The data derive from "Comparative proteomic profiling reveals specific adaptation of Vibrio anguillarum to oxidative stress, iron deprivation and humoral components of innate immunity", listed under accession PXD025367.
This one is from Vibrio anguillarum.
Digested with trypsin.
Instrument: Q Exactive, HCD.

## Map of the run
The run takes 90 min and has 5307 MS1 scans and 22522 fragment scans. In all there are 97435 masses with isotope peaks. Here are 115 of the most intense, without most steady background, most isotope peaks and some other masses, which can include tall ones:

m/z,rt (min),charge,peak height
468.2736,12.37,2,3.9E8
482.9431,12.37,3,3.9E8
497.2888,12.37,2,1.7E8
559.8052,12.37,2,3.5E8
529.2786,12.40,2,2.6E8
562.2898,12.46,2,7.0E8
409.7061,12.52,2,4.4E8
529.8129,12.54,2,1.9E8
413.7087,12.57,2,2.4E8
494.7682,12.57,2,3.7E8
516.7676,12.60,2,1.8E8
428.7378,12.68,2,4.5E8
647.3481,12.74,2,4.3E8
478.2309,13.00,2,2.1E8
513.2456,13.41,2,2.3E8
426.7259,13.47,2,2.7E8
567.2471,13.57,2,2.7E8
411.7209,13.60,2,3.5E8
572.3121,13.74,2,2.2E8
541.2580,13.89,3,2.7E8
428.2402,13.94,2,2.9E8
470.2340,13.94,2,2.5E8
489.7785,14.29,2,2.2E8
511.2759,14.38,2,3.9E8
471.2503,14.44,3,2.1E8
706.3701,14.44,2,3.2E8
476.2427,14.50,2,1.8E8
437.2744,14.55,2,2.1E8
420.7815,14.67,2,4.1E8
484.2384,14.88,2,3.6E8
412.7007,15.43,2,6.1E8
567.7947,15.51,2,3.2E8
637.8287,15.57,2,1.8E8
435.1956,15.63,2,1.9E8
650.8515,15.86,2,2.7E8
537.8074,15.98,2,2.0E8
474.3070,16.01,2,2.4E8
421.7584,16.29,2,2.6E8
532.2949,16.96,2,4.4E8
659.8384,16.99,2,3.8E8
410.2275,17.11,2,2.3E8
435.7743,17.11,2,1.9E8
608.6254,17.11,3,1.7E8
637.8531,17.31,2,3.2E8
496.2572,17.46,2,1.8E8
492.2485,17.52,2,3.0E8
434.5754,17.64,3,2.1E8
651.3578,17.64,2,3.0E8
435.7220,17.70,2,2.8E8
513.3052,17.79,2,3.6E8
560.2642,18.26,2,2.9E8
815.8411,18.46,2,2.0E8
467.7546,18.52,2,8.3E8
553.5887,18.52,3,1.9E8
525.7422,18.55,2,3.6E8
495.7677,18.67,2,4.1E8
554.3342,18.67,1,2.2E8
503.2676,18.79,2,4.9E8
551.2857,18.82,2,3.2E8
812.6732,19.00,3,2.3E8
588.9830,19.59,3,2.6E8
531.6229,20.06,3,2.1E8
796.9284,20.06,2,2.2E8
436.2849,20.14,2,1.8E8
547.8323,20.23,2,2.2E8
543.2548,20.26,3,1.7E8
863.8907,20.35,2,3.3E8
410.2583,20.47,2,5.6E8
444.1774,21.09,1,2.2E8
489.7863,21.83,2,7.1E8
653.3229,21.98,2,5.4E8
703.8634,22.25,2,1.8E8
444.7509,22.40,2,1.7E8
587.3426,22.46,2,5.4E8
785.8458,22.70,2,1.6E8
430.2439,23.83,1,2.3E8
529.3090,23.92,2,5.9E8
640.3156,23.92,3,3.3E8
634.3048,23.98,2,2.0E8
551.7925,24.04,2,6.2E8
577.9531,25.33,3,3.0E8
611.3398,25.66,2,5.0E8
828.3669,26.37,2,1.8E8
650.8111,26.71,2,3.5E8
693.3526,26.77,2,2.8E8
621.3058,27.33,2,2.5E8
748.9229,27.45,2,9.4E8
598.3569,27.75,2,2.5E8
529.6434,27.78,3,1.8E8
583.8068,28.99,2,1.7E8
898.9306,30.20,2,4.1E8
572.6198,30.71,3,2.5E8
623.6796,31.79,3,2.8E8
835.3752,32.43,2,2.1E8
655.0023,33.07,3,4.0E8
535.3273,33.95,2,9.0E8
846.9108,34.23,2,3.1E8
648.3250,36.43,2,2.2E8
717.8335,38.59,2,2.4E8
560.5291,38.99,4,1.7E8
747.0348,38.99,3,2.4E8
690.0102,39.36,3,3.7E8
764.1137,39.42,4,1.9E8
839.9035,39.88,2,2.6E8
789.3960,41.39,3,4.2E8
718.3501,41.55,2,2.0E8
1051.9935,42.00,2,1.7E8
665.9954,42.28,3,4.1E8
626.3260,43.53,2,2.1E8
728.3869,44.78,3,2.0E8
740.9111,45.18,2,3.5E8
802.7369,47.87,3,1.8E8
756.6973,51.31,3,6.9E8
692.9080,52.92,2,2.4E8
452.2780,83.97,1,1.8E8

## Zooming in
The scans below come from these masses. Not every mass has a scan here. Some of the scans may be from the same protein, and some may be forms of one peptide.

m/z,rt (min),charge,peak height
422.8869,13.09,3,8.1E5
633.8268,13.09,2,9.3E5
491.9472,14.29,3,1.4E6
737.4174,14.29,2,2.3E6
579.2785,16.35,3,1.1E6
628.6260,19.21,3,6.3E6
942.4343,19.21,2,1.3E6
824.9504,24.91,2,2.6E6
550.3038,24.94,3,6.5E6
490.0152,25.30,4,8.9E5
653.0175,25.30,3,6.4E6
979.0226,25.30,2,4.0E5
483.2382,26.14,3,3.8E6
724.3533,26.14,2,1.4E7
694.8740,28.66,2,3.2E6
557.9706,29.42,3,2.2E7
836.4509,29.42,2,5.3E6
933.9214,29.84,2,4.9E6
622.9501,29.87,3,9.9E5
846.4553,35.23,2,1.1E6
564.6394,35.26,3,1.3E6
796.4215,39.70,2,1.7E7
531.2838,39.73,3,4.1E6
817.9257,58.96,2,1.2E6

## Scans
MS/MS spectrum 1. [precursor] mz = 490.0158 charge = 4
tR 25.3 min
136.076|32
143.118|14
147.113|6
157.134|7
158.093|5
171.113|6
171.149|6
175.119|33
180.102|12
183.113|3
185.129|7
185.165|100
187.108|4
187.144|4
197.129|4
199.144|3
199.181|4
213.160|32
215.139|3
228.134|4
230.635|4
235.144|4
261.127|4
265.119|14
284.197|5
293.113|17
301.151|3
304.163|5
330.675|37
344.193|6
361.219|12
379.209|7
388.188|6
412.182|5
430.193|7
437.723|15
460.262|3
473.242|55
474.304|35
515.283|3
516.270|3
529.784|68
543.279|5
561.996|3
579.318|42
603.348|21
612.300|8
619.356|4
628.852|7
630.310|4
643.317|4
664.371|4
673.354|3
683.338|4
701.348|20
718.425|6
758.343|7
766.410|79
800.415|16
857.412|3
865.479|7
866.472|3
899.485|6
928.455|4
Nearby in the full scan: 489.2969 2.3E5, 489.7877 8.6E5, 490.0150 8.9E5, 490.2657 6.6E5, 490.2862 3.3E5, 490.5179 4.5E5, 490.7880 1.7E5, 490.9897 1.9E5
Matches:
- KGDEISAVVLAVDAERER: secure
Source protein: 30S ribosomal protein S1 (rpsA, A0A191W300)
Assigned peaks: 175.119 = y1 | 304.163 = y2 | 460.262 = y3 | 230.635 = y3^2 | 330.675 = y5^2 | 388.188 = y6^2 | 437.723 = y7^2 | 473.242 = y8^2 | 529.784 = y9^2 | 579.318 = y10^2 | 628.852 = y11^2 | 664.371 = y12^2 | 301.151 = b3 | 430.193 = b4 | 543.279 = b5 | 630.310 = b6 | 701.348 = b7 | 800.415 = b8 | 899.485 = b9 | 158.093 = y1-NH3 | 643.317 = y5-NH3 | 758.343 = y6-NH3 | 857.412 = y7-NH3 | 928.455 = y8-NH3 | 412.182 = b4-H2O | 612.300 = b6-H2O | 683.338 = b7-H2O | 515.283 = a5 | 673.354 = a7 | 143.118 = internal AV-CO | 157.134 = internal LA-CO | 171.113 = internal AV | 171.149 = internal VV-CO | 185.129 = internal LA | 185.165 = internal VL-CO | 199.144 = internal VV | 213.160 = internal VL | 284.197 = internal VLA

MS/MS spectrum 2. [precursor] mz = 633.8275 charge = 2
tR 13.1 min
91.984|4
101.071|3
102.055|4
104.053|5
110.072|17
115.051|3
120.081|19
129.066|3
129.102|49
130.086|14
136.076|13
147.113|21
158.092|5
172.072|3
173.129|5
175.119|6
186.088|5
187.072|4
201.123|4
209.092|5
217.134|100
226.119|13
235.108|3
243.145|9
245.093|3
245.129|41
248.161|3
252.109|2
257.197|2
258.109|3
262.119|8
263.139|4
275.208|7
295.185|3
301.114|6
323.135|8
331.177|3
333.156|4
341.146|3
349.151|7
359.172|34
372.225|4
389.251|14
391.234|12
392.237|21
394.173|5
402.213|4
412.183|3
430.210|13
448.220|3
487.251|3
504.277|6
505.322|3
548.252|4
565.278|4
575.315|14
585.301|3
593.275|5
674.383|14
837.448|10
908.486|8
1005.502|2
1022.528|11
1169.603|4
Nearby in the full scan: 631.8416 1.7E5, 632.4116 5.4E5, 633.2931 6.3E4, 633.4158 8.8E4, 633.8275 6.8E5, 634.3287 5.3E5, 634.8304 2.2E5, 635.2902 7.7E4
Matches:
- PFNAYVADNKK: secure
Source protein: 30S ribosomal protein S1 (rpsA, A0A191W300)
Assigned peaks: 147.113 = y1 | 275.208 = y2 | 389.251 = y3 | 504.277 = y4 | 575.315 = y5 | 674.383 = y6 | 837.448 = y7 | 908.486 = y8 | 1022.528 = y9 | 1169.603 = y10 | 585.301 = y10^2 | 245.129 = b2 | 359.172 = b3 | 430.210 = b4 | 593.275 = b5 | 129.102 = y1-H2O | 130.086 = y1-NH3 | 257.197 = y2-H2O | 372.225 = y3-NH3 | 487.251 = y4-NH3 | 1005.502 = y9-NH3 | 217.134 = a2 | 331.177 = a3 | 402.213 = a4 | 565.278 = a5 | 158.092 = internal NA-CO | 186.088 = internal NA | 187.072 = internal AD | 235.108 = internal AY | 243.145 = internal NK | 262.119 = internal FN | 263.139 = internal YV | 301.114 = internal ADN | 333.156 = internal FNA | 349.151 = internal NAY | 448.220 = internal NAYV | 120.081 = imm(F) | 136.076 = imm(Y)

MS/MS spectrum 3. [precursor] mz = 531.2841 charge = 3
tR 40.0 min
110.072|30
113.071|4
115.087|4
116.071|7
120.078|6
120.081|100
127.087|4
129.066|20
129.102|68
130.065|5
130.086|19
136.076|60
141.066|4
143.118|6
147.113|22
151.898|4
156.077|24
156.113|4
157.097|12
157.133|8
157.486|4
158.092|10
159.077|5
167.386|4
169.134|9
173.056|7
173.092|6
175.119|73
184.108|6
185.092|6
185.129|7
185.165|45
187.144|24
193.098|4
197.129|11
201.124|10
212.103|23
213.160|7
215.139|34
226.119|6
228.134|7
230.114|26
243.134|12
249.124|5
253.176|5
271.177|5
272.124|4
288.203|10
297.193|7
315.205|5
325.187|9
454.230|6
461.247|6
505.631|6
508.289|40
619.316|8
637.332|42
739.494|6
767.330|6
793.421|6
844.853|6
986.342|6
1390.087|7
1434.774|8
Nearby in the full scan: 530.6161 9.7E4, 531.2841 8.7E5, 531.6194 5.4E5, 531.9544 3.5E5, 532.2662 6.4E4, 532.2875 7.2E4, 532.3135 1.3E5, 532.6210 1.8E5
Matches:
- GATIELVDGVEGYIR: secure
Source protein: 30S ribosomal protein S1 (rpsA, A0A191W300)
Assigned peaks: 175.119 = y1 | 288.203 = y2 | 508.289 = y4 | 637.332 = y5 | 793.421 = y7 | 129.066 = b2 | 230.114 = b3 | 158.092 = y1-NH3 | 271.177 = y2-NH3 | 619.316 = y5-H2O | 212.103 = b3-H2O | 325.187 = b4-H2O | 454.230 = b5-H2O | 272.124 = internal VDG | 136.076 = imm(Y)

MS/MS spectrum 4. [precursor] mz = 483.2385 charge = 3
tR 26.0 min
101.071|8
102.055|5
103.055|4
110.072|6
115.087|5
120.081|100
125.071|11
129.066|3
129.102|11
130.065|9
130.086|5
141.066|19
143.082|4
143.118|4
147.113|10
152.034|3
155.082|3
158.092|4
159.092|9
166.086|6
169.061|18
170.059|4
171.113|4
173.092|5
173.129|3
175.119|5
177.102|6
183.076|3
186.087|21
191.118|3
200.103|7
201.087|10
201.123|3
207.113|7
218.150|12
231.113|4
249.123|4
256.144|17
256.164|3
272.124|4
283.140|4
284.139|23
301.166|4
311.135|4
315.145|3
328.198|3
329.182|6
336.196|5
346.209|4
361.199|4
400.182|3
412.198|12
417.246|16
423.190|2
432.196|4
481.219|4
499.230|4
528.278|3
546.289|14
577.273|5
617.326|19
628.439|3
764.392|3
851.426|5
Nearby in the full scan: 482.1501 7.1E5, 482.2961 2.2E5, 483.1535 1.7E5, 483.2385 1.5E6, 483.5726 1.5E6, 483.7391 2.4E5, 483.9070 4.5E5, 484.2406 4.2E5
Matches:
- ANPWQSFAEAQAK: secure
Source protein: 30S ribosomal protein S1 (rpsA, A0A191W300)
Assigned peaks: 147.113 = y1 | 218.150 = y2 | 346.209 = y3 | 417.246 = y4 | 546.289 = y5 | 617.326 = y6 | 764.392 = y7 | 851.426 = y8 | 186.087 = b2 | 283.140 = b3 | 129.102 = y1-H2O | 130.086 = y1-NH3 | 201.123 = y2-NH3 | 328.198 = y3-H2O | 329.182 = y3-NH3 | 528.278 = y5-H2O | 169.061 = b2-NH3 | 158.092 = a2 | 173.092 = internal AE-CO | 183.076 = internal AE-H2O | 200.103 = internal AQ | 201.087 = internal AE | 256.144 = internal PW-CO | 272.124 = internal AEA | 284.139 = internal PW | 315.145 = internal WQ | 400.182 = internal AEAQ | 412.198 = internal PWQ | 499.230 = internal PWQS | 101.071 = imm(Q) | 102.055 = imm(E) | 120.081 = imm(F) | 159.092 = imm(W)

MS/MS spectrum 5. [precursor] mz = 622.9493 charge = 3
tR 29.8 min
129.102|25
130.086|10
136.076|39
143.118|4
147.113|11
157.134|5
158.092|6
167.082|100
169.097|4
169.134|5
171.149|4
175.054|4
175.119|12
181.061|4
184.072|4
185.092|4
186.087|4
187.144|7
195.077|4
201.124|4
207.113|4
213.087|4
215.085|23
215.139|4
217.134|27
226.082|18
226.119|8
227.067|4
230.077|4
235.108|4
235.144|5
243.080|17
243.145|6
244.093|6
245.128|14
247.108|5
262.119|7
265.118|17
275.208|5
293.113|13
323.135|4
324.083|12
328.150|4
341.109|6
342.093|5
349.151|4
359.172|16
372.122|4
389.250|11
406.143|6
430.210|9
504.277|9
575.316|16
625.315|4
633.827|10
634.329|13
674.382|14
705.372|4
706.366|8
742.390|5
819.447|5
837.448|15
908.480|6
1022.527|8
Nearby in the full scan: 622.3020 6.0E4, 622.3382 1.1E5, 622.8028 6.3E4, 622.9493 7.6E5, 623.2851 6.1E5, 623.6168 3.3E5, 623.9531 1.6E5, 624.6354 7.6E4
Relative to scan 2, this peptide measures about 600.19 Da heavier. The peaks in common include that scan's y2, y3, y4, y5, y6, y7, y8 and y9.
Matches:
- (pyro)-QMENDPFNAYVADNKK: secure
Source protein: 30S ribosomal protein S1 (rpsA, A0A191W300)
Assigned peaks: 147.113 = y1 | 275.208 = y2 | 389.250 = y3 | 504.277 = y4 | 575.316 = y5 | 674.382 = y6 | 837.448 = y7 | 908.480 = y8 | 1022.527 = y9 | 633.827 = y11^2 | 243.080 = b2 | 372.122 = b3 | 129.102 = y1-H2O | 130.086 = y1-NH3 | 625.315 = y11-NH3^2 | 215.085 = a2 | 349.151 = internal NAY | 359.172 = internal PFN | 430.210 = internal PFNA | 136.076 = imm(Y) | 634.329 = y11^2 M+1

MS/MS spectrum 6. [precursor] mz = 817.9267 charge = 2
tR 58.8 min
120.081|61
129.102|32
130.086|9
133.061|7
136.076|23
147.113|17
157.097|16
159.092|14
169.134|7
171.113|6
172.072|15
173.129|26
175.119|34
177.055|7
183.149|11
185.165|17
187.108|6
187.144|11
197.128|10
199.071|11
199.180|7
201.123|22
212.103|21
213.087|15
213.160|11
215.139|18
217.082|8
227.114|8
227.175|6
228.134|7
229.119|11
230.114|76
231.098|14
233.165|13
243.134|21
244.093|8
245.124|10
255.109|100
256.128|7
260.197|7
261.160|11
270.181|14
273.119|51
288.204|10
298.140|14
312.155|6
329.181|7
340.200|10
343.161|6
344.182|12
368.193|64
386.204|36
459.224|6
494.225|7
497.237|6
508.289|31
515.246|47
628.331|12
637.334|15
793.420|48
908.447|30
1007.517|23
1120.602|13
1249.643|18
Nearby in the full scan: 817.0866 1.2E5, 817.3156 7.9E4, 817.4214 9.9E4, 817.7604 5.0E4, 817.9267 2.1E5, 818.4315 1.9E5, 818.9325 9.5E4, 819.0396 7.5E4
Against scan 3, the neutral mass is about 43.01 Da heavier. The peaks in common include that scan's y1, y2, y4, y5 and y7. Moved by the same mass: that scan's b2 to 172.072, b3 to 273.119.
Matches:
- (carb)-GATIELVDGVEGYIR: probable
Source protein: 30S ribosomal protein S1 (rpsA, A0A191W300)
Assigned peaks: 175.119 = y1 | 288.204 = y2 | 508.289 = y4 | 637.334 = y5 | 793.420 = y7 | 908.447 = y8 | 1007.517 = y9 | 1120.602 = y10 | 1249.643 = y11 | 172.072 = b2 | 273.119 = b3 | 386.204 = b4 | 515.246 = b5 | 628.331 = b6 | 255.109 = b3-H2O | 368.193 = b4-H2O | 497.237 = b5-H2O | 245.124 = a3 | 129.102 = internal GV-CO | 157.097 = internal GV | 185.165 = internal LV-CO | 187.144 = internal TI-CO | 197.128 = internal TI-H2O | 201.123 = internal VE-CO | 213.160 = internal LV | 215.139 = internal TI | 229.119 = internal VE | 243.134 = internal IE | 343.161 = internal GVEG | 344.182 = internal TIE | 136.076 = imm(Y)

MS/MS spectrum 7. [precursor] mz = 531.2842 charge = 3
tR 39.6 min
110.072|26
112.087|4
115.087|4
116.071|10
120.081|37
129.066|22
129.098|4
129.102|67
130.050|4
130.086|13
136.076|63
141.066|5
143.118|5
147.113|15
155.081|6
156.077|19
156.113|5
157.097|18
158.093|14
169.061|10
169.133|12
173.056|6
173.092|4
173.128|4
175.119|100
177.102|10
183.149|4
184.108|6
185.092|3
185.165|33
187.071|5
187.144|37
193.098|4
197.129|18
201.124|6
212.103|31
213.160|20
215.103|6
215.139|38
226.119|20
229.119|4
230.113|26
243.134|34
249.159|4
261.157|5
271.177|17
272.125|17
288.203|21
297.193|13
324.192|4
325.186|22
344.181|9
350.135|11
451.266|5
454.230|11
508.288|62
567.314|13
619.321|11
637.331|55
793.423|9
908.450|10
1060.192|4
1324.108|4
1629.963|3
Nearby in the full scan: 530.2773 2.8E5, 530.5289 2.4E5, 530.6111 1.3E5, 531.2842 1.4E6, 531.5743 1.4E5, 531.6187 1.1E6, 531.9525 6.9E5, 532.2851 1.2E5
Same precursor as scan 3 and at about the same time. The peaks in common include scan 3's b2, b3, y1, y2, y4, y5 and y7.
Matches:
- GATIELVDGVEGYIR: secure
Source protein: 30S ribosomal protein S1 (rpsA, A0A191W300)
Assigned peaks: 175.119 = y1 | 288.203 = y2 | 451.266 = y3 | 508.288 = y4 | 637.331 = y5 | 793.423 = y7 | 908.450 = y8 | 129.066 = b2 | 230.113 = b3 | 158.093 = y1-NH3 | 271.177 = y2-NH3 | 619.321 = y5-H2O | 212.103 = b3-H2O | 325.186 = b4-H2O | 454.230 = b5-H2O | 567.314 = b6-H2O | 129.102 = internal GV-CO | 155.081 = internal AT-H2O | 157.097 = internal GV | 169.061 = internal EG-H2O | 173.056 = internal DG | 173.092 = internal AT | 185.165 = internal LV-CO | 187.071 = internal EG | 187.144 = internal TI-CO | 197.129 = internal TI-H2O | 201.124 = internal VE-CO | 213.160 = internal LV | 215.103 = internal VD | 215.139 = internal TI | 229.119 = internal VE | 243.134 = internal IE | 272.125 = internal VDG | 344.181 = internal TIE | 350.135 = internal EGY | 112.087 = imm(R-NH3) | 136.076 = imm(Y)

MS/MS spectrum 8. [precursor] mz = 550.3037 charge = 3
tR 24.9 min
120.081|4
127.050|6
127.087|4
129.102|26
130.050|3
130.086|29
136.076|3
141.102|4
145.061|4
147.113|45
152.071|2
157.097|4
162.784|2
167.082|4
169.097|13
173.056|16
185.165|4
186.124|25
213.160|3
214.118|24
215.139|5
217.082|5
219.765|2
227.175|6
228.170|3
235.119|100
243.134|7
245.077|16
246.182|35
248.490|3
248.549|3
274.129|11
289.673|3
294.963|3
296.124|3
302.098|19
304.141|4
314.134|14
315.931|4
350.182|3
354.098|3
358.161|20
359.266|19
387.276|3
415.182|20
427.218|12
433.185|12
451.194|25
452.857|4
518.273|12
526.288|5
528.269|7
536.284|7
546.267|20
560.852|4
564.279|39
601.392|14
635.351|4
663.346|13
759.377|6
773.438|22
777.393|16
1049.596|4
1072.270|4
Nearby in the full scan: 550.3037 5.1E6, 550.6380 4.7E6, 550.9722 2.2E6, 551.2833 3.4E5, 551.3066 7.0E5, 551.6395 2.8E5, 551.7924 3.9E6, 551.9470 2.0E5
Matches:
- HPSEIVNVGDEILVK: secure
Source protein: 30S ribosomal protein S1 (rpsA, A0A191W300)
Assigned peaks: 147.113 = y1 | 246.182 = y2 | 359.266 = y3 | 601.392 = y5 | 773.438 = y7 | 235.119 = b2 | 451.194 = b4 | 564.279 = b5 | 663.346 = b6 | 777.393 = b7 | 129.102 = y1-H2O | 130.086 = y1-NH3 | 228.170 = y2-H2O | 304.141 = b3-H2O | 433.185 = b4-H2O | 546.267 = b5-H2O | 759.377 = b7-H2O | 536.284 = a5 | 635.351 = a6 | 145.061 = internal GD-CO | 157.097 = internal VG | 173.056 = internal GD | 185.165 = internal IV-CO | 186.124 = internal VN-CO | 213.160 = internal IV | 214.118 = internal VN | 215.139 = internal EI-CO | 217.082 = internal SE | 227.175 = internal IL | 243.134 = internal EI | 245.077 = internal DE | 296.124 = internal PSE-H2O | 302.098 = internal GDE | 314.134 = internal PSE | 358.161 = internal DEI | 415.182 = internal GDEI | 427.218 = internal PSEI | 526.288 = internal PSEIV

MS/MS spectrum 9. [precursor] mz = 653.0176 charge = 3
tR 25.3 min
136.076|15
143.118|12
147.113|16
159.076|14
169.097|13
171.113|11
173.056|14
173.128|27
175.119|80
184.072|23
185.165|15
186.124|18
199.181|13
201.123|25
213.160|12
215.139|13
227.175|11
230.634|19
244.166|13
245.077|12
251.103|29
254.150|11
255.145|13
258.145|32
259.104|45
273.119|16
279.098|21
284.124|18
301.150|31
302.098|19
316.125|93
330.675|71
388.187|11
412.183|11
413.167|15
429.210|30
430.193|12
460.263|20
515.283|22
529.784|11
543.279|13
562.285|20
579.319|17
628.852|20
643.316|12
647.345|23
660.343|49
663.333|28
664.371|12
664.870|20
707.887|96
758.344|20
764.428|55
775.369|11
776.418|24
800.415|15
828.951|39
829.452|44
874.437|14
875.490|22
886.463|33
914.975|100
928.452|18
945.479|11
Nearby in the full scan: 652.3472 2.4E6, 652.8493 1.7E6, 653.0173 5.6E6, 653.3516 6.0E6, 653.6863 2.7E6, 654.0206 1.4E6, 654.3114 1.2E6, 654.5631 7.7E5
The same neutral mass as scan 1, at another charge and at about the same time. Recurring here: scan 1's y3, y3^2, y5^2, y6^2, y9^2, y10^2, y11^2 and y12^2.
Matches:
- KGDEISAVVLAVDAERER: secure
Source protein: 30S ribosomal protein S1 (rpsA, A0A191W300)
Assigned peaks: 175.119 = y1 | 460.263 = y3 | 230.634 = y3^2 | 660.343 = y5 | 330.675 = y5^2 | 775.369 = y6 | 388.187 = y6^2 | 874.437 = y7 | 945.479 = y8 | 529.784 = y9^2 | 579.319 = y10^2 | 628.852 = y11^2 | 664.371 = y12^2 | 707.887 = y13^2 | 764.428 = y14^2 | 828.951 = y15^2 | 886.463 = y16^2 | 914.975 = y17^2 | 186.124 = b2 | 301.150 = b3 | 430.193 = b4 | 543.279 = b5 | 800.415 = b8 | 643.316 = y5-NH3 | 758.344 = y6-NH3 | 429.210 = y7-NH3^2 | 928.452 = y8-NH3 | 169.097 = b2-NH3 | 284.124 = b3-NH3 | 412.183 = b4-H2O | 413.167 = b4-NH3 | 515.283 = a5 | 647.345 = precursor-NH3^3 | 143.118 = internal AV-CO | 159.076 = internal SA | 171.113 = internal AV | 173.056 = internal GD | 173.128 = internal IS-CO | 185.165 = internal VL-CO | 201.123 = internal IS | 213.160 = internal VL | 245.077 = internal DE | 258.145 = internal SAV | 302.098 = internal GDE | 829.452 = y15^2 M+1

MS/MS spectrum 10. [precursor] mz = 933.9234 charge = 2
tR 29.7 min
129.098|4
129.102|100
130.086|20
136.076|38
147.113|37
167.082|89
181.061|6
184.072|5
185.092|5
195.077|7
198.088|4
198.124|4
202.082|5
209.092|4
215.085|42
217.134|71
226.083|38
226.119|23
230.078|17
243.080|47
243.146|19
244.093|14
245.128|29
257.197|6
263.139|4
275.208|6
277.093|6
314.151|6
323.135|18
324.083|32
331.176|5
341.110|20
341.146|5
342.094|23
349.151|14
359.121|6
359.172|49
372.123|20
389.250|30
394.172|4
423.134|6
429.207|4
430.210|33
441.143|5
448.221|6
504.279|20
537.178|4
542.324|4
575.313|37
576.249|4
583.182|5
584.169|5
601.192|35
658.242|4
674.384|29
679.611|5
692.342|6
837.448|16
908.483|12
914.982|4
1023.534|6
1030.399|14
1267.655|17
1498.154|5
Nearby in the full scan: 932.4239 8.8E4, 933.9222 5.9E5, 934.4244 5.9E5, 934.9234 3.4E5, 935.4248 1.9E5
Same neutral mass as scan 5, in a different charge state and at about the same time. The peaks in common include scan 5's y1, y2, y3, y4, y5, y6, y7 and y8.
Matches:
- (pyro)-QMENDPFNAYVADNKK: secure
Source protein: 30S ribosomal protein S1 (rpsA, A0A191W300)
Assigned peaks: 147.113 = y1 | 275.208 = y2 | 389.250 = y3 | 504.279 = y4 | 575.313 = y5 | 674.384 = y6 | 837.448 = y7 | 908.483 = y8 | 243.080 = b2 | 372.123 = b3 | 601.192 = b5 | 1030.399 = b9 | 129.102 = y1-H2O | 130.086 = y1-NH3 | 257.197 = y2-H2O | 583.182 = b5-H2O | 584.169 = b5-NH3 | 215.085 = a2 | 341.110 = internal END-H2O | 349.151 = internal NAY | 359.121 = internal END | 359.172 = internal PFN | 429.207 = internal ADNK | 430.210 = internal PFNA | 448.221 = internal NAYV | 692.342 = internal PFNAYV | 136.076 = imm(Y)

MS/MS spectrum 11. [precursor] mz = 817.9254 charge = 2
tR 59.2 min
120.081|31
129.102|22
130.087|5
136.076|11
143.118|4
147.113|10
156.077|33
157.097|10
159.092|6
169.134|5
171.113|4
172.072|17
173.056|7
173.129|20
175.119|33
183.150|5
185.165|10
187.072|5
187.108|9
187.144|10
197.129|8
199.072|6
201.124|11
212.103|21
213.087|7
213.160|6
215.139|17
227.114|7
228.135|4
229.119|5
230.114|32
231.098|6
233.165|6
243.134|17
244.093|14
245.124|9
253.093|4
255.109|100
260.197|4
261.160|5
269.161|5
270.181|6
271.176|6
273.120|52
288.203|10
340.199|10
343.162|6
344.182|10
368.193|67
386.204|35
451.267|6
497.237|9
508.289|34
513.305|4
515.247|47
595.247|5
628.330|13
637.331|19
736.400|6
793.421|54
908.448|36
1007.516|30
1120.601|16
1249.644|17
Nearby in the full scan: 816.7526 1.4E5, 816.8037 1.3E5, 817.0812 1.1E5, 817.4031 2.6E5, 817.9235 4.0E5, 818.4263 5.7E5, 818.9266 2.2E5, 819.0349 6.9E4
The same precursor as scan 6 and at about the same time. Recurring here: scan 6's y2, y4, y5, y7, y8, y9, y10 and y11.
Matches:
- (carb)-GATIELVDGVEGYIR: probable
Source protein: 30S ribosomal protein S1 (rpsA, A0A191W300)
Assigned peaks: 175.119 = y1 | 288.203 = y2 | 451.267 = y3 | 508.289 = y4 | 637.331 = y5 | 736.400 = y6 | 793.421 = y7 | 908.448 = y8 | 1007.516 = y9 | 1120.601 = y10 | 1249.644 = y11 | 172.072 = b2 | 273.120 = b3 | 386.204 = b4 | 515.247 = b5 | 628.330 = b6 | 271.176 = y2-NH3 | 255.109 = b3-H2O | 368.193 = b4-H2O | 497.237 = b5-H2O | 245.124 = a3 | 129.102 = internal GV-CO | 157.097 = internal GV | 173.056 = internal DG | 185.165 = internal LV-CO | 187.072 = internal EG | 187.144 = internal TI-CO | 197.129 = internal TI-H2O | 201.124 = internal VE-CO | 213.160 = internal LV | 215.139 = internal TI | 229.119 = internal VE | 243.134 = internal IE | 343.162 = internal GVEG | 344.182 = internal TIE | 136.076 = imm(Y)

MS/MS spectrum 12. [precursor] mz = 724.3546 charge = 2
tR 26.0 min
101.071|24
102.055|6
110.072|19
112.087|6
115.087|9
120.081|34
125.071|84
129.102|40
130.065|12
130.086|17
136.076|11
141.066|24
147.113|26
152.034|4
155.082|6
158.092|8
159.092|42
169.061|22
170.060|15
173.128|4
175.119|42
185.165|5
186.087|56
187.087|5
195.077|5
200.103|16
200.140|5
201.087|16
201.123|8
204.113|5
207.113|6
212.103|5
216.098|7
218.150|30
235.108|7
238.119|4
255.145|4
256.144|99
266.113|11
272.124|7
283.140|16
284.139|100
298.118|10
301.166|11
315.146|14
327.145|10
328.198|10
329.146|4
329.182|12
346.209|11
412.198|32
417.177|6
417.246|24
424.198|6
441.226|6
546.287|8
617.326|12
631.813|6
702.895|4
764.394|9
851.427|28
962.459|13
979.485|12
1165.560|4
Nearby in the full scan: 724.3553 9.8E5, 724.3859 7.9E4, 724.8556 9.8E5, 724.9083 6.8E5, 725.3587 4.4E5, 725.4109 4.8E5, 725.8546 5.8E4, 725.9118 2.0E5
Same neutral mass as scan 4, at another charge and at about the same time. Shared peaks include that scan's y1, y2, y3, y4, y5, y6, y7 and y8.
Matches:
- ANPWQSFAEAQAK: secure
Source protein: 30S ribosomal protein S1 (rpsA, A0A191W300)
Assigned peaks: 147.113 = y1 | 218.150 = y2 | 346.209 = y3 | 417.246 = y4 | 546.287 = y5 | 617.326 = y6 | 764.394 = y7 | 851.427 = y8 | 979.485 = y9 | 1165.560 = y10 | 631.813 = y11^2 | 186.087 = b2 | 283.140 = b3 | 129.102 = y1-H2O | 130.086 = y1-NH3 | 200.140 = y2-H2O | 201.123 = y2-NH3 | 328.198 = y3-H2O | 329.182 = y3-NH3 | 962.459 = y9-NH3 | 169.061 = b2-NH3 | 266.113 = b3-NH3 | 158.092 = a2 | 255.145 = a3 | 272.124 = internal AEA | 329.146 = internal EAQ | 412.198 = internal PWQ | 101.071 = imm(Q) | 102.055 = imm(E) | 120.081 = imm(F) | 159.092 = imm(W)

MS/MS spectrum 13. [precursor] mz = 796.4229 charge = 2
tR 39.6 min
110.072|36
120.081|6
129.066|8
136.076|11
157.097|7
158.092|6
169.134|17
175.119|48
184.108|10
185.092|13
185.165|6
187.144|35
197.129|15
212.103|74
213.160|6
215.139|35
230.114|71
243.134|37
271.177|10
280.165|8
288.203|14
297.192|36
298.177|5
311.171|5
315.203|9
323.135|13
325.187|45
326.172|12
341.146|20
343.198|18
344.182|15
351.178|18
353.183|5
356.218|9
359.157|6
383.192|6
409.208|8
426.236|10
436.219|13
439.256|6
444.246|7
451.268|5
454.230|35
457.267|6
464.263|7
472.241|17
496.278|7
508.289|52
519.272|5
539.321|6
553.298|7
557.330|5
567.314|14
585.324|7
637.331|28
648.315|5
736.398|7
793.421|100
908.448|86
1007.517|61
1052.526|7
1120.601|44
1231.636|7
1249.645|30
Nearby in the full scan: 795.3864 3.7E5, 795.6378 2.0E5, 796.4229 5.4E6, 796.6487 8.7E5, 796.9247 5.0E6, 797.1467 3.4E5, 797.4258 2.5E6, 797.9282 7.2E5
The same neutral mass as scan 7, in a different charge state and at about the same time. The peaks in common include that scan's b3, y1, y2, y3, y4, y5, y7 and y8.
Matches:
- GATIELVDGVEGYIR: secure
Source protein: 30S ribosomal protein S1 (rpsA, A0A191W300)
Assigned peaks: 175.119 = y1 | 288.203 = y2 | 451.268 = y3 | 508.289 = y4 | 637.331 = y5 | 736.398 = y6 | 793.421 = y7 | 908.448 = y8 | 1007.517 = y9 | 1120.601 = y10 | 1249.645 = y11 | 129.066 = b2 | 230.114 = b3 | 343.198 = b4 | 472.241 = b5 | 585.324 = b6 | 158.092 = y1-NH3 | 271.177 = y2-NH3 | 1231.636 = y11-H2O | 212.103 = b3-H2O | 325.187 = b4-H2O | 454.230 = b5-H2O | 567.314 = b6-H2O | 315.203 = a4 | 444.246 = a5 | 557.330 = a6 | 157.097 = internal GV | 185.165 = internal LV-CO | 187.144 = internal TI-CO | 197.129 = internal TI-H2O | 213.160 = internal LV | 215.139 = internal TI | 243.134 = internal IE | 326.172 = internal TIE-H2O | 344.182 = internal TIE | 356.218 = internal IEL | 457.267 = internal TIEL | 136.076 = imm(Y)

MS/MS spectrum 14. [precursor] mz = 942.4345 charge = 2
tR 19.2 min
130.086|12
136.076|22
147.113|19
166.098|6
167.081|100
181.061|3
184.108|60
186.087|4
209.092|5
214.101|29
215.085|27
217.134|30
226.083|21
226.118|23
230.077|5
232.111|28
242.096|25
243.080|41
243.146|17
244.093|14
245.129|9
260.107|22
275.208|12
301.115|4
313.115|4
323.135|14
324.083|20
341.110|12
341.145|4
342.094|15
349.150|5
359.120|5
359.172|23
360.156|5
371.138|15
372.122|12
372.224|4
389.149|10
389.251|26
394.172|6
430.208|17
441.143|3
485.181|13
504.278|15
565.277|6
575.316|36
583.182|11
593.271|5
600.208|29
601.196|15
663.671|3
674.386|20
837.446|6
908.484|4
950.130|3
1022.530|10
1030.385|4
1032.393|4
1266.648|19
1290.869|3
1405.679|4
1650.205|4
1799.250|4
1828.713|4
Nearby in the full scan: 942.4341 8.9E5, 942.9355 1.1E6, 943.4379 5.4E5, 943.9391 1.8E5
Against scan 10, this peptide measures about 17.02 Da heavier. Recurring here: that scan's y1, y2, y3, y4, y5, y6, y7 and y8. Moved by the same mass: scan 10's b2 to 260.107, b3 to 389.149.
Matches:
- QMENDPFNAYVADNKK: secure
Source protein: 30S ribosomal protein S1 (rpsA, A0A191W300)
Assigned peaks: 147.113 = y1 | 275.208 = y2 | 389.251 = y3 | 504.278 = y4 | 575.316 = y5 | 674.386 = y6 | 837.446 = y7 | 908.484 = y8 | 1022.530 = y9 | 1266.648 = y11 | 260.107 = b2 | 389.149 = b3 | 130.086 = y1-NH3 | 372.224 = y3-NH3 | 242.096 = b2-H2O | 243.080 = b2-NH3 | 371.138 = b3-H2O | 372.122 = b3-NH3 | 485.181 = b4-H2O | 600.208 = b5-H2O | 601.196 = b5-NH3 | 1030.385 = b9-NH3 | 232.111 = a2 | 186.087 = internal NA | 217.134 = internal PF-CO | 226.083 = internal EN-H2O | 230.077 = internal ND | 243.146 = internal NK | 244.093 = internal EN | 245.129 = internal PF | 301.115 = internal ADN | 341.110 = internal END-H2O | 349.150 = internal NAY | 359.120 = internal END | 359.172 = internal PFN | 360.156 = internal DPF | 430.208 = internal PFNA | 593.271 = internal PFNAY | 136.076 = imm(Y)

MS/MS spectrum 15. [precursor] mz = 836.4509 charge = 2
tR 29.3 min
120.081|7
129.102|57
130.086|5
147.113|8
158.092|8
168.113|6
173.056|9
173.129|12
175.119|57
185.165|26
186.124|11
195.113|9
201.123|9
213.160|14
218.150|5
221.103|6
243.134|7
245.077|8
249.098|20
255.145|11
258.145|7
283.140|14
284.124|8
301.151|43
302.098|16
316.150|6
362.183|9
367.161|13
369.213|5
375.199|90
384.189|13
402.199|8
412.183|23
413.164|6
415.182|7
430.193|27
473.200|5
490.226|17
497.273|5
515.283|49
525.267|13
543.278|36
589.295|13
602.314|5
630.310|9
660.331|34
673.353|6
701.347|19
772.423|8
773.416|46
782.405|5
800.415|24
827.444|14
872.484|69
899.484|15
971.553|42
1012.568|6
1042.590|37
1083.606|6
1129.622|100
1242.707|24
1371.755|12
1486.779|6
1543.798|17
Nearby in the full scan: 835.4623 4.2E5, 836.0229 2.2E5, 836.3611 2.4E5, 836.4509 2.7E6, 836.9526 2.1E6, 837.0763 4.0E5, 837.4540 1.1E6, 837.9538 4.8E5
Compared with scan 9, the neutral mass is about 285.14 Da lighter. The peaks in common include that scan's b2, b3, b4, b5, b8 and y1. Shifted by that mass: that scan's y5 to 375.199 (y3 here), y6 to 490.226 (y4 here), y7 to 589.295 (y5 here), y8 to 660.331 (y6 here).
Matches:
- KGDEISAVVLAVDAER: secure
Source protein: 30S ribosomal protein S1 (rpsA, A0A191W300)
Assigned peaks: 175.119 = y1 | 375.199 = y3 | 490.226 = y4 | 589.295 = y5 | 660.331 = y6 | 773.416 = y7 | 872.484 = y8 | 971.553 = y9 | 1042.590 = y10 | 1129.622 = y11 | 1242.707 = y12 | 1371.755 = y13 | 1486.779 = y14 | 1543.798 = y15 | 186.124 = b2 | 301.151 = b3 | 430.193 = b4 | 543.278 = b5 | 630.310 = b6 | 701.347 = b7 | 800.415 = b8 | 899.484 = b9 | 1012.568 = b10 | 1083.606 = b11 | 158.092 = y1-NH3 | 473.200 = y4-NH3 | 168.113 = b2-H2O | 283.140 = b3-H2O | 284.124 = b3-NH3 | 412.183 = b4-H2O | 413.164 = b4-NH3 | 525.267 = b5-H2O | 782.405 = b8-H2O | 402.199 = a4 | 515.283 = a5 | 602.314 = a6 | 673.353 = a7 | 772.423 = a8 | 827.444 = precursor-H2O^2 | 173.056 = internal GD | 173.129 = internal IS-CO | 185.165 = internal VL-CO | 201.123 = internal IS | 213.160 = internal VL | 243.134 = internal EI | 245.077 = internal DE | 258.145 = internal SAV | 302.098 = internal GDE | 415.182 = internal GDEI

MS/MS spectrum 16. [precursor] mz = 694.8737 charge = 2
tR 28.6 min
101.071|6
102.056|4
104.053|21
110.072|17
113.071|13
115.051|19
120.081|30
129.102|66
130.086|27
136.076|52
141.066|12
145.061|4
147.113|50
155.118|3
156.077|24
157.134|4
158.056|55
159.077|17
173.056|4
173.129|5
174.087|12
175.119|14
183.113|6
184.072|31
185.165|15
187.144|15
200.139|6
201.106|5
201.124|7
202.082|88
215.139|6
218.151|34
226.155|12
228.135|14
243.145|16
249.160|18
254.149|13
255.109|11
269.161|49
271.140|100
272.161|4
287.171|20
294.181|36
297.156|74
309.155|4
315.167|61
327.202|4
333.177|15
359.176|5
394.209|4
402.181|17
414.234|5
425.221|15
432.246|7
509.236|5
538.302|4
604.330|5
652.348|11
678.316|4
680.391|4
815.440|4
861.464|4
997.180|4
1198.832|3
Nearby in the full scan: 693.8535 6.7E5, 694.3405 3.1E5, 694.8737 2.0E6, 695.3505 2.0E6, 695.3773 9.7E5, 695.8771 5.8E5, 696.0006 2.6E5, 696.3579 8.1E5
Matches:
- (carb)-GTLVNGTVTAVDAK: probable
Source protein: 30S ribosomal protein S1 (rpsA, A0A191W300)
Assigned peaks: 147.113 = y1 | 218.151 = y2 | 333.177 = y3 | 432.246 = y4 | 604.330 = y6 | 861.464 = y9 | 202.082 = b2 | 315.167 = b3 | 414.234 = b4 | 129.102 = y1-H2O | 130.086 = y1-NH3 | 200.139 = y2-H2O | 201.124 = y2-NH3 | 184.072 = b2-H2O | 297.156 = b3-H2O | 174.087 = a2 | 287.171 = a3 | 254.149 = internal VTA-H2O | 271.140 = internal VNG | 272.161 = internal VTA | 327.202 = internal LVN

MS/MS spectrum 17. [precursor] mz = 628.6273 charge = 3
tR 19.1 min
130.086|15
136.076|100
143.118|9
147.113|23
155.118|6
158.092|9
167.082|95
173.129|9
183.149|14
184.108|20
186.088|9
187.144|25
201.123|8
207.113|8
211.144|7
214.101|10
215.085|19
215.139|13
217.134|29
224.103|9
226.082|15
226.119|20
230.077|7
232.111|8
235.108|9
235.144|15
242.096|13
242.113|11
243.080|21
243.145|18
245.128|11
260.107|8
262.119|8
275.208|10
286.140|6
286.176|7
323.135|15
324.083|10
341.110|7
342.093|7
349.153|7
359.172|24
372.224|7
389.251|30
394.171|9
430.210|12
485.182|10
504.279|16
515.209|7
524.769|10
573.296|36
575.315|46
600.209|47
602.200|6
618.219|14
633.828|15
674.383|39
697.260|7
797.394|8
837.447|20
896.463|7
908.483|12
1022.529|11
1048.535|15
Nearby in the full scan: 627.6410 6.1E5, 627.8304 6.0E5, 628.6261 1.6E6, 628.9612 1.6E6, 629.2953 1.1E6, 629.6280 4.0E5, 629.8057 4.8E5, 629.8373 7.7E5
The same neutral mass as scan 14, at another charge and at about the same time. Recurring here: scan 14's y2, y3, y4, y5, y6, y7, y8 and y9.
Matches:
- QMENDPFNAYVADNKK: secure
Source protein: 30S ribosomal protein S1 (rpsA, A0A191W300)
Assigned peaks: 147.113 = y1 | 275.208 = y2 | 389.251 = y3 | 504.279 = y4 | 575.315 = y5 | 674.383 = y6 | 837.447 = y7 | 908.483 = y8 | 1022.529 = y9 | 633.828 = y11^2 | 260.107 = b2 | 618.219 = b5 | 130.086 = y1-NH3 | 372.224 = y3-NH3 | 242.096 = b2-H2O | 243.080 = b2-NH3 | 485.182 = b4-H2O | 600.209 = b5-H2O | 697.260 = b6-H2O | 232.111 = a2 | 158.092 = internal NA-CO | 186.088 = internal NA | 207.113 = internal AY-CO | 217.134 = internal PF-CO | 230.077 = internal ND | 235.108 = internal AY | 243.145 = internal NK | 245.128 = internal PF | 262.119 = internal FN | 286.140 = internal VAD | 349.153 = internal NAY | 359.172 = internal PFN | 430.210 = internal PFNA | 136.076 = imm(Y)

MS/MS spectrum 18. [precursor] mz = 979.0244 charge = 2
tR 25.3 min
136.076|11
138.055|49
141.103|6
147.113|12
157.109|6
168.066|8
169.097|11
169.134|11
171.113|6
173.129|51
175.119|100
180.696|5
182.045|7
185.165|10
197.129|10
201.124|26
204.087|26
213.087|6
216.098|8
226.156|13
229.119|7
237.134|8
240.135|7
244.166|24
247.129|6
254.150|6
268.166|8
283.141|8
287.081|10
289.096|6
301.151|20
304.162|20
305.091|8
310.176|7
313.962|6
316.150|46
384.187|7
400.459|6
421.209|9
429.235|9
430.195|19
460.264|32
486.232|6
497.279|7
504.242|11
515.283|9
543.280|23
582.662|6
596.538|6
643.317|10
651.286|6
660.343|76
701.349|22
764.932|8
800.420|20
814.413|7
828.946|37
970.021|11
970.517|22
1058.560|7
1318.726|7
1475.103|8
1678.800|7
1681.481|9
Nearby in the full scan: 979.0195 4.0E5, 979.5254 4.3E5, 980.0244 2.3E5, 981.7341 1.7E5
The same neutral mass as scan 1, at another charge and at about the same time. The peaks in common include scan 1's b3, b4, b5, b7, b8, y1, y2 and y3.
Matches:
- KGDEISAVVLAVDAERER: secure
Source protein: 30S ribosomal protein S1 (rpsA, A0A191W300)
Assigned peaks: 175.119 = y1 | 304.162 = y2 | 460.264 = y3 | 660.343 = y5 | 1058.560 = y9 | 828.946 = y15^2 | 301.151 = b3 | 430.195 = b4 | 543.280 = b5 | 701.349 = b7 | 800.420 = b8 | 157.109 = y1-H2O | 643.317 = y5-NH3 | 169.097 = b2-NH3 | 283.141 = b3-H2O | 515.283 = a5 | 970.021 = precursor-H2O^2 | 970.517 = precursor-NH3^2 | 171.113 = internal AV | 173.129 = internal IS-CO | 201.124 = internal IS | 486.232 = internal AERE

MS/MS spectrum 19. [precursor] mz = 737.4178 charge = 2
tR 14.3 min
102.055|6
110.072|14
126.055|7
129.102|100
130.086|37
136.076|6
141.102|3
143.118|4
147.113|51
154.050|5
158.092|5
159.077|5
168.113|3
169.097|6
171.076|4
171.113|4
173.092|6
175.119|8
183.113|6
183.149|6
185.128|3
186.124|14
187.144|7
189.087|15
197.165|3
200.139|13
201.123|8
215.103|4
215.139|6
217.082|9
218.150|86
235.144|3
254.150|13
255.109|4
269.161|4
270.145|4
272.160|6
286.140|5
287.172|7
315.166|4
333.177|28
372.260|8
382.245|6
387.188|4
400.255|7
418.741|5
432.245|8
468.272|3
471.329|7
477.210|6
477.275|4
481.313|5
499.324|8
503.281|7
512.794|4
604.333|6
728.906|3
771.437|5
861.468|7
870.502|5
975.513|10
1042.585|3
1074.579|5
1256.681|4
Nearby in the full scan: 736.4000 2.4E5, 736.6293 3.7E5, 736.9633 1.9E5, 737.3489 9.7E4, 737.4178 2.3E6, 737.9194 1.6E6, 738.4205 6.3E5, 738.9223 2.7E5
Relative to scan 16, this peptide measures about 85.09 Da heavier. The peaks in common include that scan's y1, y2, y3, y4, y6 and y9. Shifted by that mass: scan 16's b2 to 287.172 (b3 here), b3 to 400.255 (b4 here), b4 to 499.324 (b5 here).
Matches:
- KGTLVNGTVTAVDAK: secure
Source protein: 30S ribosomal protein S1 (rpsA, A0A191W300)
Assigned peaks: 147.113 = y1 | 218.150 = y2 | 333.177 = y3 | 432.245 = y4 | 503.281 = y5 | 604.333 = y6 | 861.468 = y9 | 975.513 = y10 | 1074.579 = y11 | 186.124 = b2 | 287.172 = b3 | 400.255 = b4 | 499.324 = b5 | 771.437 = b8 | 870.502 = b9 | 1042.585 = b11 | 1256.681 = b13 | 129.102 = y1-H2O | 130.086 = y1-NH3 | 200.139 = y2-H2O | 201.123 = y2-NH3 | 315.166 = y3-H2O | 168.113 = b2-H2O | 169.097 = b2-NH3 | 269.161 = b3-H2O | 270.145 = b3-NH3 | 382.245 = b4-H2O | 481.313 = b5-H2O | 477.275 = b10-H2O^2 | 512.794 = b11-H2O^2 | 372.260 = a4 | 471.329 = a5 | 728.906 = precursor-NH3^2 | 143.118 = internal AV-CO | 159.077 = internal GT | 171.113 = internal AV | 173.092 = internal TA | 187.144 = internal TL-CO | 215.103 = internal VD | 215.139 = internal TL | 254.150 = internal GTL-H2O | 272.160 = internal GTL | 286.140 = internal AVD | 387.188 = internal TAVD

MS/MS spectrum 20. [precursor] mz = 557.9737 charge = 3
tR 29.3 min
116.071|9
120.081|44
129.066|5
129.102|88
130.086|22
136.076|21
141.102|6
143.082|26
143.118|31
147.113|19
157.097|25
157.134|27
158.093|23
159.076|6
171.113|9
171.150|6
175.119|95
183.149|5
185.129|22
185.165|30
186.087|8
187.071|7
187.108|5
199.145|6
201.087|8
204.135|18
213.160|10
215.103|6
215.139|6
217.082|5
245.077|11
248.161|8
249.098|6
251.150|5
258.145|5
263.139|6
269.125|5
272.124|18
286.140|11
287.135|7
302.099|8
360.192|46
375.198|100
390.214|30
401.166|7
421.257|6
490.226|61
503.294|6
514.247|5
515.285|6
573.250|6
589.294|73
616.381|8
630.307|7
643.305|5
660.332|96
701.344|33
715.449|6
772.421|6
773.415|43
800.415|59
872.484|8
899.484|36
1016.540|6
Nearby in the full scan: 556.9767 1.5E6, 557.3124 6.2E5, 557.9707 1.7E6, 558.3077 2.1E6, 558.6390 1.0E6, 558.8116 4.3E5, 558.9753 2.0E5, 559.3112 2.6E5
The same neutral mass as scan 15, in a different charge state and at about the same time. The peaks in common include scan 15's b9, y1, y3, y4, y5, y6, y7 and y8.
Matches:
- KGDEISAVVLAVDAER: probable
Source protein: 30S ribosomal protein S1 (rpsA, A0A191W300)
Assigned peaks: 175.119 = y1 | 375.198 = y3 | 490.226 = y4 | 589.294 = y5 | 660.332 = y6 | 773.415 = y7 | 872.484 = y8 | 630.307 = b6 | 701.344 = b7 | 800.415 = b8 | 899.484 = b9 | 158.093 = y1-NH3 | 287.135 = y2-NH3 | 643.305 = y6-NH3 | 263.139 = b5-H2O^2 | 772.421 = a8 | 143.118 = internal AV-CO | 157.134 = internal LA-CO | 159.076 = internal SA | 171.113 = internal AV | 171.150 = internal VV-CO | 185.129 = internal LA | 185.165 = internal VL-CO | 187.071 = internal DA | 187.108 = internal VD-CO | 199.145 = internal VV | 201.087 = internal AE | 213.160 = internal VL | 215.103 = internal VD | 217.082 = internal DE-CO | 245.077 = internal DE | 258.145 = internal SAV | 286.140 = internal AVD | 302.099 = internal GDE

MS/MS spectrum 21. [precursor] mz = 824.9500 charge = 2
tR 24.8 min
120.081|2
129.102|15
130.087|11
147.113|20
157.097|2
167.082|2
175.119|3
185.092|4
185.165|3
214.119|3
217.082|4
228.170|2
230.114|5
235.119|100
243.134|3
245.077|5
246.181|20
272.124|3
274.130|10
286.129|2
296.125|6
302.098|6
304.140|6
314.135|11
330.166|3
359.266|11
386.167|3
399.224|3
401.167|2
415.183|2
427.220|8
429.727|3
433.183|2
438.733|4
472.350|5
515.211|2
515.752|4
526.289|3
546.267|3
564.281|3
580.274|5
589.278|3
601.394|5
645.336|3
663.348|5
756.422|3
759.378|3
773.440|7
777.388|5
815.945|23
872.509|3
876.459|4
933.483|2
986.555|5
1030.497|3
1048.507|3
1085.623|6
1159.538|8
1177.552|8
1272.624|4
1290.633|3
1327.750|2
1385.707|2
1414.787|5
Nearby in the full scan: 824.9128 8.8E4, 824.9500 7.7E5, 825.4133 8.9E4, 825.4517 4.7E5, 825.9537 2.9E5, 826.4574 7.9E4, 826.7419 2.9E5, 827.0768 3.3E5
The same neutral mass as scan 8, at another charge and at about the same time. Recurring here: that scan's b5, b6, b7, y1, y2, y3, y5 and y7.
Matches:
- HPSEIVNVGDEILVK: secure
Source protein: 30S ribosomal protein S1 (rpsA, A0A191W300)
Assigned peaks: 147.113 = y1 | 246.181 = y2 | 359.266 = y3 | 472.350 = y4 | 601.394 = y5 | 773.440 = y7 | 872.509 = y8 | 986.555 = y9 | 1085.623 = y10 | 1327.750 = y12 | 1414.787 = y13 | 756.422 = y14^2 | 235.119 = b2 | 564.281 = b5 | 663.348 = b6 | 777.388 = b7 | 876.459 = b8 | 438.733 = b8^2 | 933.483 = b9 | 1048.507 = b10 | 1177.552 = b11 | 589.278 = b11^2 | 1290.633 = b12 | 129.102 = y1-H2O | 130.087 = y1-NH3 | 228.170 = y2-H2O | 304.140 = b3-H2O | 433.183 = b4-H2O | 546.267 = b5-H2O | 645.336 = b6-H2O | 759.378 = b7-H2O | 429.727 = b8-H2O^2 | 1030.497 = b10-H2O | 515.752 = b10-H2O^2 | 1159.538 = b11-H2O | 580.274 = b11-H2O^2 | 1272.624 = b12-H2O | 1385.707 = b13-H2O | 815.945 = precursor-H2O^2 | 157.097 = internal VG | 167.082 = internal PS-H2O | 185.092 = internal PS | 214.119 = internal VN | 217.082 = internal SE | 243.134 = internal EI | 245.077 = internal DE | 272.124 = internal VGD | 296.125 = internal PSE-H2O | 302.098 = internal GDE | 314.135 = internal PSE | 330.166 = internal SEI | 386.167 = internal NVGD | 401.167 = internal VGDE | 415.183 = internal GDEI | 427.220 = internal PSEI | 526.289 = internal PSEIV

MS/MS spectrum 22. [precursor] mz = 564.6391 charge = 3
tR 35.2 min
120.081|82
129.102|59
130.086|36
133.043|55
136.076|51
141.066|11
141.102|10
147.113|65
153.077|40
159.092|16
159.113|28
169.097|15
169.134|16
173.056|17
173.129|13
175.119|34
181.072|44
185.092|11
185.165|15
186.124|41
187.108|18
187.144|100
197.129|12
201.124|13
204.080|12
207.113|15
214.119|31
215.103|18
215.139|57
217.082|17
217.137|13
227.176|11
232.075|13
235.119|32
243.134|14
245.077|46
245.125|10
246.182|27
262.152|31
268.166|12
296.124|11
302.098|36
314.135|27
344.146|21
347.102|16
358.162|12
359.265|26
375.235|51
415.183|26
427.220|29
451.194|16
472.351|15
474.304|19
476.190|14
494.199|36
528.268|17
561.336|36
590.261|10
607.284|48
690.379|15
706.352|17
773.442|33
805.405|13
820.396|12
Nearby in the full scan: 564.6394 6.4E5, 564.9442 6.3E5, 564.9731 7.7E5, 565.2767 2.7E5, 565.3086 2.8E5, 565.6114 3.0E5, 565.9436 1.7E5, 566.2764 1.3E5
Relative to scan 8, this peptide measures about 43.01 Da heavier. The peaks in common include scan 8's y1, y2, y3 and y7. Moved by the same mass: that scan's b4 to 494.199, b5 to 607.284, b6 to 706.352, b7 to 820.396.
Matches:
- (carb)-HPSEIVNVGDEILVK: probable
Source protein: 30S ribosomal protein S1 (rpsA, A0A191W300)
Assigned peaks: 147.113 = y1 | 246.182 = y2 | 359.265 = y3 | 472.351 = y4 | 773.442 = y7 | 181.072 = b1 | 494.199 = b4 | 607.284 = b5 | 706.352 = b6 | 820.396 = b7 | 129.102 = y1-H2O | 130.086 = y1-NH3 | 476.190 = b4-H2O | 153.077 = a1 | 296.124 = internal PSE-H2O | 302.098 = internal GDE | 314.135 = internal PSE | 358.162 = internal DEI | 415.183 = internal GDEI | 427.220 = internal PSEI

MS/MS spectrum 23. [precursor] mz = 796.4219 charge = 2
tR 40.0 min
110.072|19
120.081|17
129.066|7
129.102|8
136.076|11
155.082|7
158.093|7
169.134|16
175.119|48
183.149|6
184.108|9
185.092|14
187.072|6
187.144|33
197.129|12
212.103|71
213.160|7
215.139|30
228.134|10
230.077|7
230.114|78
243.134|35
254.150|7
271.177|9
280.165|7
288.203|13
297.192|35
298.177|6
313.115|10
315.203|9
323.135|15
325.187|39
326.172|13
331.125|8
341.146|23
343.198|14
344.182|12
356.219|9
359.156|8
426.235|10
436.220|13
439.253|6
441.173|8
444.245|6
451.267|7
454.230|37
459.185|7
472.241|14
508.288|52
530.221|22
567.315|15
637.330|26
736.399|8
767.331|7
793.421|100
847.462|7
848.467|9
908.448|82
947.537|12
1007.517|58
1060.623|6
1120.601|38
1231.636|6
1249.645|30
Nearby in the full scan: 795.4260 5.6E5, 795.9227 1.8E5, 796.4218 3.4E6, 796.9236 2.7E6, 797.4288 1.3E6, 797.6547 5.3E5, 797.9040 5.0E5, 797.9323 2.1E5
Same neutral mass as scan 3, at another charge and at about the same time. The peaks in common include that scan's b2, b3, y1, y2, y4, y5 and y7.
Matches:
- GATIELVDGVEGYIR: secure
Source protein: 30S ribosomal protein S1 (rpsA, A0A191W300)
Assigned peaks: 175.119 = y1 | 288.203 = y2 | 451.267 = y3 | 508.288 = y4 | 637.330 = y5 | 736.399 = y6 | 793.421 = y7 | 908.448 = y8 | 1007.517 = y9 | 1120.601 = y10 | 1249.645 = y11 | 129.066 = b2 | 230.114 = b3 | 343.198 = b4 | 472.241 = b5 | 158.093 = y1-NH3 | 271.177 = y2-NH3 | 1231.636 = y11-H2O | 212.103 = b3-H2O | 325.187 = b4-H2O | 454.230 = b5-H2O | 567.315 = b6-H2O | 315.203 = a4 | 444.245 = a5 | 187.072 = internal EG | 187.144 = internal TI-CO | 197.129 = internal TI-H2O | 213.160 = internal LV | 215.139 = internal TI | 243.134 = internal IE | 326.172 = internal TIE-H2O | 344.182 = internal TIE | 356.219 = internal IEL | 136.076 = imm(Y)

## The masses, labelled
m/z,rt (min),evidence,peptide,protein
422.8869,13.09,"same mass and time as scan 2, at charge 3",PFNAYVADNKK,rpsA
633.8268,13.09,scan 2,PFNAYVADNKK,rpsA
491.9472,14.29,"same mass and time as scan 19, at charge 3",KGTLVNGTVTAVDAK,rpsA
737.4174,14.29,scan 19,KGTLVNGTVTAVDAK,rpsA
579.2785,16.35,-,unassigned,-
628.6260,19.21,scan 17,QMENDPFNAYVADNKK,rpsA
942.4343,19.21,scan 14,QMENDPFNAYVADNKK,rpsA
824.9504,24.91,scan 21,HPSEIVNVGDEILVK,rpsA
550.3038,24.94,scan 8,HPSEIVNVGDEILVK,rpsA
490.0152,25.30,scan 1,KGDEISAVVLAVDAERER,rpsA
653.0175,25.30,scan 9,KGDEISAVVLAVDAERER,rpsA
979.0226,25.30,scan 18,KGDEISAVVLAVDAERER,rpsA
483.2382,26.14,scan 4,ANPWQSFAEAQAK,rpsA
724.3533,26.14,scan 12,ANPWQSFAEAQAK,rpsA
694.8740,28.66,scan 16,(carb)-GTLVNGTVTAVDAK,rpsA
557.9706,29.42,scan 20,KGDEISAVVLAVDAER,rpsA
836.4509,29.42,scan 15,KGDEISAVVLAVDAER,rpsA
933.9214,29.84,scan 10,(pyro)-QMENDPFNAYVADNKK,rpsA
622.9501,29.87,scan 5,(pyro)-QMENDPFNAYVADNKK,rpsA
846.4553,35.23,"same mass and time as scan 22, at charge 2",(carb)-HPSEIVNVGDEILVK,rpsA
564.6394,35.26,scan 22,(carb)-HPSEIVNVGDEILVK,rpsA
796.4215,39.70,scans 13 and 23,GATIELVDGVEGYIR,rpsA
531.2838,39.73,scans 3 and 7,GATIELVDGVEGYIR,rpsA
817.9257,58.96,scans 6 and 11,(carb)-GATIELVDGVEGYIR,rpsA

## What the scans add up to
- Scans 1, 2, 3, 4, 5, 6, 7, 8, 9, 10, 11, 12, 13, 14, 15, 16, 17, 18, 19, 20, 21, 22 and 23: 9 peptides of 30S ribosomal protein S1 (rpsA, A0A191W300). These scans cover residues 230-244, 351-363, 411-428 and 435-479 of its 556 residues.